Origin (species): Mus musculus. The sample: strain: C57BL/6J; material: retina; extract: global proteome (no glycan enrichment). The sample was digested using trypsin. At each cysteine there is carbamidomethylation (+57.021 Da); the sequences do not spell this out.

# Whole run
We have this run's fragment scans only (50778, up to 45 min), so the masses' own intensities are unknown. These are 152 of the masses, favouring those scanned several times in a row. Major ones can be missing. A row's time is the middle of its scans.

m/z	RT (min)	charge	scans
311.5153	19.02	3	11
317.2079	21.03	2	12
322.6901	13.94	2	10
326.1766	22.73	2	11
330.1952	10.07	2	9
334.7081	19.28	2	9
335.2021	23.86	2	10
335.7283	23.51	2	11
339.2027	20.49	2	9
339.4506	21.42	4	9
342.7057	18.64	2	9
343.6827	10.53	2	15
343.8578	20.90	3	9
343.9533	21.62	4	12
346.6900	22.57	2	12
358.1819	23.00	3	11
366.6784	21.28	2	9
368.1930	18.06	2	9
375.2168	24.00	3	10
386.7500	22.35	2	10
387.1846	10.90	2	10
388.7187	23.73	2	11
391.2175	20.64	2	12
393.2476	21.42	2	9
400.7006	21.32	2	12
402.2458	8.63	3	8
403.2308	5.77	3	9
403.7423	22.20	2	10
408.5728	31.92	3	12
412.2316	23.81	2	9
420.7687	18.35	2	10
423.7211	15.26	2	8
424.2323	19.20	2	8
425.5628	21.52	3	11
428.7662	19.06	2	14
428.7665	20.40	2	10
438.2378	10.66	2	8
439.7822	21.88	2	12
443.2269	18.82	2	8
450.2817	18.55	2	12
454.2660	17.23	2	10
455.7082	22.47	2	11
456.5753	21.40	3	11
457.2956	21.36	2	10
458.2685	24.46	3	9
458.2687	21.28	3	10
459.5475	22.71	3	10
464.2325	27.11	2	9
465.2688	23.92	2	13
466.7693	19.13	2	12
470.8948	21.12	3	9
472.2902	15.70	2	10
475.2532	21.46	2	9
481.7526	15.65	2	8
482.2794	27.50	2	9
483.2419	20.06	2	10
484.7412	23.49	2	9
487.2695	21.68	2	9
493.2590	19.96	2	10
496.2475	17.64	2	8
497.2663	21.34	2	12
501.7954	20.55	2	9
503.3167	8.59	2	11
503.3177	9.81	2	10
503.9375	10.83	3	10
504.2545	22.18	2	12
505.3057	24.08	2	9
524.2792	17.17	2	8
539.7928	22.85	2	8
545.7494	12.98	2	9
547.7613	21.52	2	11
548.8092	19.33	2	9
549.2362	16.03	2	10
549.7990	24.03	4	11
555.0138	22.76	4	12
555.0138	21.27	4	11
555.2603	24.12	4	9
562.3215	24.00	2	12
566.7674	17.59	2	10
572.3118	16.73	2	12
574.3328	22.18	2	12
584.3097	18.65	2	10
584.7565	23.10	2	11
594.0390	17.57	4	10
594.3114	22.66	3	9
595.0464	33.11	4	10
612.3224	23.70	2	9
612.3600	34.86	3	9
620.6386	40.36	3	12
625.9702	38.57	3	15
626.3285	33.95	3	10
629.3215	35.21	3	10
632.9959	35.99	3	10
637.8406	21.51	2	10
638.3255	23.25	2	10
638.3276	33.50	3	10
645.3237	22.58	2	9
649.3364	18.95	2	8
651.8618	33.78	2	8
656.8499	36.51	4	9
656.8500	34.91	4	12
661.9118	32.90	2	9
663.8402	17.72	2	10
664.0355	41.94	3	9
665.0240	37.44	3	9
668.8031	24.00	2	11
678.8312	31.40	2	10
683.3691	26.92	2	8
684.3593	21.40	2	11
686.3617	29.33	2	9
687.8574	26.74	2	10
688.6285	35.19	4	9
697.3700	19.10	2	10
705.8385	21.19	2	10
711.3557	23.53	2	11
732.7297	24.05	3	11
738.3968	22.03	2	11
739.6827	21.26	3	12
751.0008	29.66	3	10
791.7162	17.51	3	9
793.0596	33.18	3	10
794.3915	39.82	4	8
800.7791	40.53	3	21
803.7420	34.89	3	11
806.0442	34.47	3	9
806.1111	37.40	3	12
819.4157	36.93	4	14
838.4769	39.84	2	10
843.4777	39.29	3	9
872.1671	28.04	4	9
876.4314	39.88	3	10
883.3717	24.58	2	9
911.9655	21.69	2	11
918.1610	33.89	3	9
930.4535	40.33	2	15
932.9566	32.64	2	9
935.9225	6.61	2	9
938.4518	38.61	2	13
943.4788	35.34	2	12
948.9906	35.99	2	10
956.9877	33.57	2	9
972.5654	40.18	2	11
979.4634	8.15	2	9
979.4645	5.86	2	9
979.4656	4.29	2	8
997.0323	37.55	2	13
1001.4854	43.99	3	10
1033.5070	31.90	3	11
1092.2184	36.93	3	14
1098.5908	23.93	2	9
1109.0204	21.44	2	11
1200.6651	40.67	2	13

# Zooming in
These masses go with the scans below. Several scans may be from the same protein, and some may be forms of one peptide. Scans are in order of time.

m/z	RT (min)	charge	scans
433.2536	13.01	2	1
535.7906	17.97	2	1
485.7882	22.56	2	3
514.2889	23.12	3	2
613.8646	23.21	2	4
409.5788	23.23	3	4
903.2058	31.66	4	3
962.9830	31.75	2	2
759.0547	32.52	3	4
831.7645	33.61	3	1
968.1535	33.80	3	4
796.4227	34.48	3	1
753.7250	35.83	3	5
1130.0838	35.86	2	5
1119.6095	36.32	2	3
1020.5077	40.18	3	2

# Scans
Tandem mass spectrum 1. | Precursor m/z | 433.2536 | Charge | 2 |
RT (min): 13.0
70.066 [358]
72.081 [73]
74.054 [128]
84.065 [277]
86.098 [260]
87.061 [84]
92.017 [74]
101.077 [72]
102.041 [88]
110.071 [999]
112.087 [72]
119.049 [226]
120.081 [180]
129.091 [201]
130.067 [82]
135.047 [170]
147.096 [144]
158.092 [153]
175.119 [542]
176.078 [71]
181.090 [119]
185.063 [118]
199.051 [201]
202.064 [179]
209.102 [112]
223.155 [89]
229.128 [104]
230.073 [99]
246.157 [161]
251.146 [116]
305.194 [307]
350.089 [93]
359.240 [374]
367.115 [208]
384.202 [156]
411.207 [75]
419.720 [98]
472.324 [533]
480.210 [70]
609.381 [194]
Rank 1: TYQLLAR with an M+1 precursor
Confidence in the match: possible
Next best: HAQIIAGR (unlikely)
Assigned peaks (first sequence): 86.098 = imm L/I, 112.087 = imm R-NH3, 158.092 = y1-NH3, 175.119 = y1, 229.128 = y2-NH3, 246.157 = y2, 359.240 = y3, 472.324 = y4

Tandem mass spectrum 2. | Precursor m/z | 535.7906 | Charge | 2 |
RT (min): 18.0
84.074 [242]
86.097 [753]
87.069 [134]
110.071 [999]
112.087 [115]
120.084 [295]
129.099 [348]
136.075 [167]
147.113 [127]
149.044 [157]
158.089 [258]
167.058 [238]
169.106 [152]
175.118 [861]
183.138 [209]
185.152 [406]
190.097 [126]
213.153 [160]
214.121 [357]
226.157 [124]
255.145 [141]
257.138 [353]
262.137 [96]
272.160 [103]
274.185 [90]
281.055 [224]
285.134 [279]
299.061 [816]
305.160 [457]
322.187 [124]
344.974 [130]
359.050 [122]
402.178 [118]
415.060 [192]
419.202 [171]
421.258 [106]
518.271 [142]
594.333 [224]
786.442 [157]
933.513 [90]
Rank 1: HFTSNVLPR
Confidence in the match: probable
Assigned peaks: 86.097 = imm L/I, 110.071 = imm H, 112.087 = imm R-NH3, 120.084 = imm F, 175.118 = y1, 255.145 = y2-NH3, 257.138 = a2, 285.134 = b2, 786.442 = y7, 933.513 = y8

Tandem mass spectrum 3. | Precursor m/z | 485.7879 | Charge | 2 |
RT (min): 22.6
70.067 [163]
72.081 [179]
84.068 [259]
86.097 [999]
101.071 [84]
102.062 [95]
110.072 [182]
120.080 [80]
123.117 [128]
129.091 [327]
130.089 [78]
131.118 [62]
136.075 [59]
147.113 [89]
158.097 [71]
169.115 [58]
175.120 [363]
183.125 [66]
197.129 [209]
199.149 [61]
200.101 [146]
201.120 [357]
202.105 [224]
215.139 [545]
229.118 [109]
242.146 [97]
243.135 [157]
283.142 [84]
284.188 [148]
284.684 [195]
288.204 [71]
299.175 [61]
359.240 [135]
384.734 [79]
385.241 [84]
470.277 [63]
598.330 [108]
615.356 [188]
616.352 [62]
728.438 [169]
Rank 1: EILQQALR
Confidence in the match: confident
Assigned peaks: 86.097 = imm L/I, 101.071 = imm Q, 175.120 = y1, 200.101 = int. QA, 215.139 = a2, 243.135 = b2, 288.204 = y2, 359.240 = y3, 470.277 = y4-NH3, 598.330 = y5-NH3, 615.356 = y5, 728.438 = y6

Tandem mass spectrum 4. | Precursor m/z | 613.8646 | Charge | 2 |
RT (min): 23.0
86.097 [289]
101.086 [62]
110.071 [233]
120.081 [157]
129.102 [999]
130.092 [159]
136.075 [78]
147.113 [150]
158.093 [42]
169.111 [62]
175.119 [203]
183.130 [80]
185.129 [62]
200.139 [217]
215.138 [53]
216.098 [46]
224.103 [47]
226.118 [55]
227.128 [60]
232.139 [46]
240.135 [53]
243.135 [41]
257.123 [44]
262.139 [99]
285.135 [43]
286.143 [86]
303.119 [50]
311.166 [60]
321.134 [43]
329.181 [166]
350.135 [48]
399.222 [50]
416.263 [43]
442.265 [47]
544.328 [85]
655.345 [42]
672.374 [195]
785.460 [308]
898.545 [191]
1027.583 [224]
Rank 1: AKEILQQALRG
Confidence in the match: confident
Assigned peaks: 86.097 = imm L/I, 200.139 = b2, 232.139 = y2, 329.181 = b3, 416.263 = y4, 442.265 = b4, 655.345 = y6-NH3, 672.374 = y6, 785.460 = y7, 898.545 = y8, 1027.583 = y9

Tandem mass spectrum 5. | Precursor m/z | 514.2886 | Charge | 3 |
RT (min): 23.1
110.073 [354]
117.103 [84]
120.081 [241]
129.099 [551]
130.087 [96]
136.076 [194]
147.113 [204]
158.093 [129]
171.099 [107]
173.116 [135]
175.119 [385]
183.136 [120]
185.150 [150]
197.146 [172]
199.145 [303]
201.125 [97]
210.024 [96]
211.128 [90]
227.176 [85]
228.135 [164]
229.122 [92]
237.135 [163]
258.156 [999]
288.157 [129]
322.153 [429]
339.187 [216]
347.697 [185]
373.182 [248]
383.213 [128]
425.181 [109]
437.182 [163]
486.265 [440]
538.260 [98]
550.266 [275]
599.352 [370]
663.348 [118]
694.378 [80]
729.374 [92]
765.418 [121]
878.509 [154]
Rank 1: KIVHTDALIIDM[+15.9949]R
Confidence in the match: confident
Assigned peaks: 110.073 = imm H, 158.093 = y1-NH3, 175.119 = y1, 258.156 = y2-CH4SO, 322.153 = y2, 339.187 = b6-NH3^2+, 347.697 = b6^2+, 373.182 = y3-CH4SO, 383.213 = b7^2+, 437.182 = y3, 486.265 = y4-CH4SO, 550.266 = y4, 599.352 = y5-CH4SO, 663.348 = y5, 694.378 = b6, 765.418 = b7, 878.509 = b8

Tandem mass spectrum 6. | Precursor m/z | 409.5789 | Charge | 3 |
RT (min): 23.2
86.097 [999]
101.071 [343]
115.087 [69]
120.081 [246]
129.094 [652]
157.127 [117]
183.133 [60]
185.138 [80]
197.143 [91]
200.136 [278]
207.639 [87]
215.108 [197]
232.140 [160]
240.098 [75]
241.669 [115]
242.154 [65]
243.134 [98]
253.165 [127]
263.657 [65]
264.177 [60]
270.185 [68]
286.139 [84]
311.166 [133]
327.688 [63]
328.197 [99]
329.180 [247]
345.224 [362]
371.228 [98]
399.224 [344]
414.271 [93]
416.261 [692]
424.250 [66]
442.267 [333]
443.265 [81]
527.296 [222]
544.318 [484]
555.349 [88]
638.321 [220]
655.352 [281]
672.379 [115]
The same neutral mass as scan 4, at another charge and at about the same time. The peaks in common include that scan's b2, b3, b4, y2, y4 and y6.
Rank 1: AKEILQQALRG
Confidence in the match: confident
Assigned peaks: 86.097 = imm L/I, 101.071 = imm Q, 200.136 = b2, 232.140 = y2, 243.134 = int. EI, 328.197 = y3-NH3, 329.180 = b3, 345.224 = y3, 371.228 = int. KEI, 414.271 = a4, 416.261 = y4, 424.250 = b4-H2O, 442.267 = b4, 527.296 = y5-NH3, 544.318 = y5, 555.349 = b5, 655.352 = y6-NH3, 672.379 = y6

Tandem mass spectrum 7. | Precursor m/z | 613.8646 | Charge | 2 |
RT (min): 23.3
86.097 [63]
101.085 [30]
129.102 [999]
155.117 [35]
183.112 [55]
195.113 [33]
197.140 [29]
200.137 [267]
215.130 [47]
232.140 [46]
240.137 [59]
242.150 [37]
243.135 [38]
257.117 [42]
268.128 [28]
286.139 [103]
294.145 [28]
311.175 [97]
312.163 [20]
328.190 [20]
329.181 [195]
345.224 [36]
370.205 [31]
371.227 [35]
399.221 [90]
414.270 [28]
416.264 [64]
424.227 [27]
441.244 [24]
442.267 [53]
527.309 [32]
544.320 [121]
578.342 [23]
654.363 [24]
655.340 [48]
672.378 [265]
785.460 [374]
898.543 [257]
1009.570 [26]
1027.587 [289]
The same precursor as scan 4 and at about the same time. The peaks in common include scan 4's b3, b4, y2, y4, y6, y7, y8 and y9.
Rank 1: AKEILQQALRG
Confidence in the match: confident
Assigned peaks: 86.097 = imm L/I, 183.112 = b2-NH3, 200.137 = b2, 232.140 = y2, 242.150 = int. LQ, 243.135 = int. EI, 311.175 = b3-H2O, 329.181 = b3, 345.224 = y3, 370.205 = int. LQQ, 371.227 = int. KEI, 414.270 = a4, 416.264 = y4, 441.244 = int. LQQA, 442.267 = b4, 544.320 = y5, 578.342 = y10^2+, 672.378 = y6, 785.460 = y7, 898.543 = y8, 1009.570 = y9-H2O, 1027.587 = y9

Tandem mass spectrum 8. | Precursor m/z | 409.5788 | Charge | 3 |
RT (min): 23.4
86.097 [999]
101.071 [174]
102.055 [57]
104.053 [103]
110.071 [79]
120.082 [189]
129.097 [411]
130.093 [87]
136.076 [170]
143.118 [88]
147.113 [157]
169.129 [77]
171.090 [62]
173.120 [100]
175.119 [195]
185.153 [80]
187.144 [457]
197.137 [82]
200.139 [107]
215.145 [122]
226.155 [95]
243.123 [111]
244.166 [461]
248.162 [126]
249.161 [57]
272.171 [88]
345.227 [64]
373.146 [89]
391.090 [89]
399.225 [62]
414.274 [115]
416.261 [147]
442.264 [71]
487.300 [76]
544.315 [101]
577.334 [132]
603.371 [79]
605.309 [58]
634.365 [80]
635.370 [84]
The same neutral mass as scan 4, at another charge and at about the same time. Shared peaks include that scan's b2, b4 and y4.
Rank 1: AKEILQQALRG
Confidence in the match: confident
Assigned peaks: 86.097 = imm L/I, 101.071 = imm Q, 102.055 = imm E, 200.139 = b2, 345.227 = y3, 416.261 = y4, 442.264 = b4, 544.315 = y5

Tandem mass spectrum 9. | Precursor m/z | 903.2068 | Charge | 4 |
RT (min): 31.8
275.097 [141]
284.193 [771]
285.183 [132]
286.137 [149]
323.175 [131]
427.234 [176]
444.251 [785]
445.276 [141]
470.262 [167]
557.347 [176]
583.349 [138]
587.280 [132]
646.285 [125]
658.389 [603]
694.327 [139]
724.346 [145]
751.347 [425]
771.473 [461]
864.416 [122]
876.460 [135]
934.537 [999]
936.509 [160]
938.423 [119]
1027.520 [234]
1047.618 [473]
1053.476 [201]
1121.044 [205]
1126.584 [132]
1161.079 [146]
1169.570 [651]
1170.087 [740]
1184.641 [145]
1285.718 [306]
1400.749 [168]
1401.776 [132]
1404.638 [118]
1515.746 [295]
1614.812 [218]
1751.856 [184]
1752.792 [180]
Rank 1: ALVIGEVTSGGCQPPQTYHVDDTHLYITIPTAR
Confidence in the match: probable
Assigned peaks: 284.193 = b3, 427.234 = y4-NH3, 444.251 = y4, 557.347 = y5, 583.349 = b6, 587.280 = int. PPQTY, 658.389 = y6, 724.346 = int. PPQTYH, 771.473 = y7, 876.460 = y15^2+, 934.537 = y8, 1047.618 = y9, 1161.079 = y20-NH3^2+, 1285.718 = y11, 1400.749 = y12

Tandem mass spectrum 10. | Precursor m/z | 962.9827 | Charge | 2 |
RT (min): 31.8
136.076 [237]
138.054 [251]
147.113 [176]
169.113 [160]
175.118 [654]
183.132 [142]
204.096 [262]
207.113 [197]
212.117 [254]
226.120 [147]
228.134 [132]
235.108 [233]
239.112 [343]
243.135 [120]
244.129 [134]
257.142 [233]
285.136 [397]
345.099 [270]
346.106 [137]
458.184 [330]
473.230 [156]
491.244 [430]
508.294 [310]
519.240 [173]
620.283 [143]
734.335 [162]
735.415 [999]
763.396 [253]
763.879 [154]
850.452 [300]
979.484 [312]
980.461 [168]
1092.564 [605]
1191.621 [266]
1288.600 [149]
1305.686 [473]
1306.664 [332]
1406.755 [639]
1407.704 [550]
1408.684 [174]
Rank 1: FSFHTNVLEDNIGYLR
Confidence in the match: confident
Assigned peaks: 136.076 = imm Y, 175.118 = y1, 207.113 = a2, 228.134 = int. NI, 235.108 = b2, 243.135 = int. LE, 257.142 = int. FH-CO, 285.136 = int. FH, 491.244 = a4, 508.294 = y4, 519.240 = b4, 620.283 = b5, 734.335 = b6, 735.415 = y6, 763.396 = y13-H2O^2+, 763.879 = y13-NH3^2+, 850.452 = y7, 979.484 = y8, 1092.564 = y9, 1191.621 = y10, 1305.686 = y11, 1406.755 = y12

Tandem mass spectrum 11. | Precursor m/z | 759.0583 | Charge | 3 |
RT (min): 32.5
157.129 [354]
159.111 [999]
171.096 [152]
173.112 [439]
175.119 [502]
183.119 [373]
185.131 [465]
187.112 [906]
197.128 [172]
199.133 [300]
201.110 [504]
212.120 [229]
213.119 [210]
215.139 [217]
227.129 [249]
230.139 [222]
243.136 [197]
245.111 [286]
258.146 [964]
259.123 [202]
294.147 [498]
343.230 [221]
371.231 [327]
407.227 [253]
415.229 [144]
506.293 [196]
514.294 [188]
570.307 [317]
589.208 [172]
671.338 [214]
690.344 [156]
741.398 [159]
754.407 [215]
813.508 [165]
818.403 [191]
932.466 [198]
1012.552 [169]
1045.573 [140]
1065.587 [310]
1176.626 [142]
Rank 1: SVAILTSGVTAGAAEEFTYIM[+15.9949]K
Confidence in the match: probable
Assigned peaks: 159.111 = a2, 258.146 = b3, 294.147 = y2, 343.230 = a4, 371.231 = b4, 407.227 = y3, 506.293 = y4-CH4SO, 570.307 = y4, 671.338 = y5, 754.407 = y6-CH4SO, 818.403 = y6

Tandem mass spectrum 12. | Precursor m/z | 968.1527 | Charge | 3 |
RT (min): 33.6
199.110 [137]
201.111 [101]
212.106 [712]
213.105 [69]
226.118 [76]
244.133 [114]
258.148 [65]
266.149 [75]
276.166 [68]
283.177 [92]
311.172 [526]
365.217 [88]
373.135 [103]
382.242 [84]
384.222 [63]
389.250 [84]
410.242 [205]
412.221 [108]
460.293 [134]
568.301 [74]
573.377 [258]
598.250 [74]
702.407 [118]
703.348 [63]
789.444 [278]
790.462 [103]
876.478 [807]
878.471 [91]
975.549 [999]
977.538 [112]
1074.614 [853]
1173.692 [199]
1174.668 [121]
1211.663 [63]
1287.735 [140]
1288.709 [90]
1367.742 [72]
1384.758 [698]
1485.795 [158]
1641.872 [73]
Rank 1: SVGAEDGSSWEGVGVTPNVVVSSELALTR
Confidence in the match: probable
Assigned peaks: 226.118 = b3-H2O, 244.133 = b3, 276.166 = y2, 311.172 = int. PNV, 373.135 = int. GAED, 389.250 = y3, 410.242 = int. PNVV, 412.221 = int. VTPN, 460.293 = y4, 573.377 = y5, 598.250 = b7-H2O, 702.407 = y6, 789.444 = y7, 876.478 = y8, 975.549 = y9, 1074.614 = y10, 1173.692 = y11, 1287.735 = y12, 1367.742 = y13-NH3, 1384.758 = y13

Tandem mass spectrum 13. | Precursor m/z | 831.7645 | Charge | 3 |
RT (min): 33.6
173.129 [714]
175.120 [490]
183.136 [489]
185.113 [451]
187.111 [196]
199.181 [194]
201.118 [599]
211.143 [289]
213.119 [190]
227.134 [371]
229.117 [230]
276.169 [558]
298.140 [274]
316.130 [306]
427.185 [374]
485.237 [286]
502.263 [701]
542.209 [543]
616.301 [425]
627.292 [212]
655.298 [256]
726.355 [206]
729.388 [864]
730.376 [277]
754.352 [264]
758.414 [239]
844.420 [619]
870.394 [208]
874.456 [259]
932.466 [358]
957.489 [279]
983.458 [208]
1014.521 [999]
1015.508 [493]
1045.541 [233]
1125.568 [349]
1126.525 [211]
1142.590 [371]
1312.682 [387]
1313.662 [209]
Rank 1: LSQPAEEDLVVGLQGLDLNPETR
Confidence in the match: confident
Assigned peaks: 173.129 = a2, 175.120 = y1, 229.117 = int. DL, 276.169 = y2, 298.140 = int. PAE, 427.185 = int. PAEE, 485.237 = y4-NH3, 502.263 = y4, 542.209 = int. PAEED, 616.301 = y5, 655.298 = int. PAEEDL, 729.388 = y6, 844.420 = y7, 870.394 = b8, 957.489 = y8, 983.458 = b9, 1014.521 = y9, 1125.568 = y10-NH3, 1142.590 = y10, 1312.682 = y12

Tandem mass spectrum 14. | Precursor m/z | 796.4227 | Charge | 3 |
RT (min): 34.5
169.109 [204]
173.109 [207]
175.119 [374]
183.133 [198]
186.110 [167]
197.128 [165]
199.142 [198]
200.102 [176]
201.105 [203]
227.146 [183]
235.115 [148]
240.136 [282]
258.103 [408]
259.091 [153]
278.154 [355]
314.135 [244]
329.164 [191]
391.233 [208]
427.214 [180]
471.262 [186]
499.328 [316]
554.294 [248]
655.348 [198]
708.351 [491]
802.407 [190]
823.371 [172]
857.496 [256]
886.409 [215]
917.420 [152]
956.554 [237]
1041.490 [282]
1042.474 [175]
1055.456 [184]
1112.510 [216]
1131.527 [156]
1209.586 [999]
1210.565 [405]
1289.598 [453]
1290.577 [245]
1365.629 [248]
Rank 1: KSVAILTSGVTAGAAEEFTYIMK
Confidence in the match: probable
Assigned peaks: 200.102 = int. AGA, 278.154 = y2, 391.233 = y3, 554.294 = y4, 655.348 = y5, 802.407 = y6, 857.496 = b9, 956.554 = b10, 1042.474 = y8-H2O, 1131.527 = y9

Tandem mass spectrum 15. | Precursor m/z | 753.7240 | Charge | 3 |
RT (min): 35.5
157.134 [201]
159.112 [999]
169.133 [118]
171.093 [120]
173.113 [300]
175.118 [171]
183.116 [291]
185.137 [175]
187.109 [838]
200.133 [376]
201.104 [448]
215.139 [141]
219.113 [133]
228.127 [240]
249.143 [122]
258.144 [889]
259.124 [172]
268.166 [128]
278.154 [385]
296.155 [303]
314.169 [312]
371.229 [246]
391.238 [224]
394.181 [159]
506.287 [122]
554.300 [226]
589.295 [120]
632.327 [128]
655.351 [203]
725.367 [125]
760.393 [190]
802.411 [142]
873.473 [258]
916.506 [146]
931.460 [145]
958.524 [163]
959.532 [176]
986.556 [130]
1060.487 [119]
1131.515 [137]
Relative to scan 11, the neutral mass is about 16.00 Da lighter. Recurring here: scan 11's b3 and b4. Moved by the same mass: that scan's y4 to 554.300, y5 to 655.351, y6 to 802.411.
Rank 1: SVAILTSGVTAGAAEEFTYIMK
Confidence in the match: probable
Assigned peaks: 159.112 = a2, 187.109 = b2, 215.139 = int. LT, 258.144 = b3, 278.154 = y2, 371.229 = b4, 391.238 = y3, 554.300 = y4, 655.351 = y5, 802.411 = y6, 931.460 = y7, 1060.487 = y8

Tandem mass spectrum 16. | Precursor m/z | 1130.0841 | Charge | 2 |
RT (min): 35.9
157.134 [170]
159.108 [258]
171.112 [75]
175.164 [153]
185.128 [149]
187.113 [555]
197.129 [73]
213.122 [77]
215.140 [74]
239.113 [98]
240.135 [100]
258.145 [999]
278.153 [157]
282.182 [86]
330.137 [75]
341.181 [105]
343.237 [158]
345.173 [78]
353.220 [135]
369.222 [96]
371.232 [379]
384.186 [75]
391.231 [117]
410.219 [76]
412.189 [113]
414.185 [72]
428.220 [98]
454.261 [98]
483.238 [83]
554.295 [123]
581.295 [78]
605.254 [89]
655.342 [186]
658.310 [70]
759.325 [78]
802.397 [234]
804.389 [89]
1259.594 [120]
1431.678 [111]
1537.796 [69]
The same neutral mass as scan 15, in a different charge state and at about the same time. The peaks in common include scan 15's b3, b4, y2, y3, y4 and y5.
Rank 1: SVAILTSGVTAGAAEEFTYIMK
Confidence in the match: probable
Assigned peaks: 157.134 = int. AI-CO, 171.112 = int. VA, 185.128 = int. AI, 197.129 = int. LT-H2O, 215.140 = int. LT, 240.135 = b3-H2O, 258.145 = b3, 278.153 = y2, 345.173 = int. TSGV, 353.220 = b4-H2O, 371.232 = b4, 391.231 = y3, 412.189 = int. FTY, 554.295 = y4, 655.342 = y5, 1259.594 = y11, 1431.678 = y13

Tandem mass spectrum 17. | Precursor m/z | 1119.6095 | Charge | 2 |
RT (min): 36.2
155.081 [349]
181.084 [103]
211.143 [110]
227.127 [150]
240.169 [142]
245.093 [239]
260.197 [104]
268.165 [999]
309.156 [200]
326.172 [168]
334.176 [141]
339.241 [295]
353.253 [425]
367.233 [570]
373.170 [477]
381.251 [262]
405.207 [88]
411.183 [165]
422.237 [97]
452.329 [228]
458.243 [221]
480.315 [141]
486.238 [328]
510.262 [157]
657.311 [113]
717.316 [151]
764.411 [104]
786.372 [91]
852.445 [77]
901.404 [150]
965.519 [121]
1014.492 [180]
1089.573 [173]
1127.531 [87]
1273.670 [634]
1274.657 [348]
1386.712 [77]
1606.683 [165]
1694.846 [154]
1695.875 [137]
Rank 1: IPGIVPM[+15.9949]QIPSPEVFEDLIK
Confidence in the match: probable
Assigned peaks: 211.143 = b2, 240.169 = a3, 260.197 = y2, 268.165 = b3, 326.172 = int. PEV, 353.253 = a4, 367.233 = int. PGIV, 381.251 = b4, 480.315 = b5, 486.238 = int. PM[+15.9949]QI, 764.411 = y6, 1089.573 = y9, 1273.670 = y11

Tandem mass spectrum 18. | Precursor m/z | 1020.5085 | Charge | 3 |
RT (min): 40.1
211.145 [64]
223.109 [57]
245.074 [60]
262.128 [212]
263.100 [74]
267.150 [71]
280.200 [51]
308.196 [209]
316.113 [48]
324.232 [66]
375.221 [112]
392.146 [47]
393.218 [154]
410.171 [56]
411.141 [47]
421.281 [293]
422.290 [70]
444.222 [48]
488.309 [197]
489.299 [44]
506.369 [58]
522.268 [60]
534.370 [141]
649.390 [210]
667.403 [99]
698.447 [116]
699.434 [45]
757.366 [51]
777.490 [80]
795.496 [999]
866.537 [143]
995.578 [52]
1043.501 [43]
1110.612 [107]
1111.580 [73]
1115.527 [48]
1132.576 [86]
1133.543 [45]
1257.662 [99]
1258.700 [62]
Rank 1: FNLGGPTSSISALCSYFFDEAPPILLDK
Confidence in the match: probable
Assigned peaks: 211.145 = int. PI, 308.196 = int. PPI, 316.113 = int. DEA, 375.221 = y3, 392.146 = int. FDE, 410.171 = int. FFD, 421.281 = int. PPIL, 488.309 = y4, 649.390 = int. PPILLD, 698.447 = y6, 757.366 = b8-NH3, 777.490 = y7-H2O, 795.496 = y7, 866.537 = y8, 995.578 = y9, 1043.501 = y18^2+, 1110.612 = y10, 1115.527 = b12-NH3, 1132.576 = b12, 1257.662 = y11

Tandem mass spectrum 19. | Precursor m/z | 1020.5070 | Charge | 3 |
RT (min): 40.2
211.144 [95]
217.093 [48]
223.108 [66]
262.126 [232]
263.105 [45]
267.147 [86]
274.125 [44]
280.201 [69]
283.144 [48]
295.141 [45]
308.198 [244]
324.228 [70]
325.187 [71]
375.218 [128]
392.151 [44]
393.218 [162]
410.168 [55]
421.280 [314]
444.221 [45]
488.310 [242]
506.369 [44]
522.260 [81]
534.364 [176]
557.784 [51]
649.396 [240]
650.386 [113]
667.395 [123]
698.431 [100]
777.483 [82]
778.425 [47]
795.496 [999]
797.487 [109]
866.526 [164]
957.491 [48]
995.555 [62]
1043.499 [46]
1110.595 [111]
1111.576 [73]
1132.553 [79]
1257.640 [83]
Same precursor as scan 18 and at about the same time. The peaks in common include scan 18's y4, y6, y7, y8, y9, y10, y11 and y18^2+.
Rank 1: FNLGGPTSSISALCSYFFDEAPPILLDK
Confidence in the match: probable
Assigned peaks: 375.218 = y3, 410.168 = int. FFD, 421.280 = int. PPIL, 488.310 = y4, 534.364 = int. PPILL, 698.431 = y6, 777.483 = y7-H2O, 795.496 = y7, 866.526 = y8, 995.555 = y9, 1043.499 = y18^2+, 1110.595 = y10, 1132.553 = b12, 1257.640 = y11

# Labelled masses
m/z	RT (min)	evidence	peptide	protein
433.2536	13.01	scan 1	TYQLLAR with an M+1 precursor (uncertain)	-
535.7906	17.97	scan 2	HFTSNVLPR	Gbe1
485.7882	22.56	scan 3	EILQQALR	Rbp3
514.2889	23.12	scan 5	KIVHTDALIIDM[+15.9949]R	Rbp3
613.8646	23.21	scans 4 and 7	AKEILQQALRG	Rbp3
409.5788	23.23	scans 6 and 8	AKEILQQALRG	Rbp3
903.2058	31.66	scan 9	ALVIGEVTSGGCQPPQTYHVDDTHLYITIPTAR	Rbp3
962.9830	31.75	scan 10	FSFHTNVLEDNIGYLR	Rbp3
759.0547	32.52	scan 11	SVAILTSGVTAGAAEEFTYIM[+15.9949]K	Rbp3
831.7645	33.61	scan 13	LSQPAEEDLVVGLQGLDLNPETR	Hdac6
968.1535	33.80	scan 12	SVGAEDGSSWEGVGVTPNVVVSSELALTR	Rbp3
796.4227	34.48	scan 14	KSVAILTSGVTAGAAEEFTYIMK	Rbp3
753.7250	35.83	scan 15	SVAILTSGVTAGAAEEFTYIMK	Rbp3
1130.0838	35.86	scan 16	SVAILTSGVTAGAAEEFTYIMK	Rbp3
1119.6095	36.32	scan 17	IPGIVPM[+15.9949]QIPSPEVFEDLIK	Rbp3
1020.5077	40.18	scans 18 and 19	FNLGGPTSSISALCSYFFDEAPPILLDK	Rbp3

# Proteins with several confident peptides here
- Scans 3, 4, 5, 6, 7, 8, 9, 10, 11, 12, 14, 15, 16, 17, 18 and 19: 10 peptides of Retinol-binding protein 3 (Rbp3, P49194). These scans cover residues 1009-1044, 1068-1108, 1135-1157 and 1162-1234 of its 1234 residues.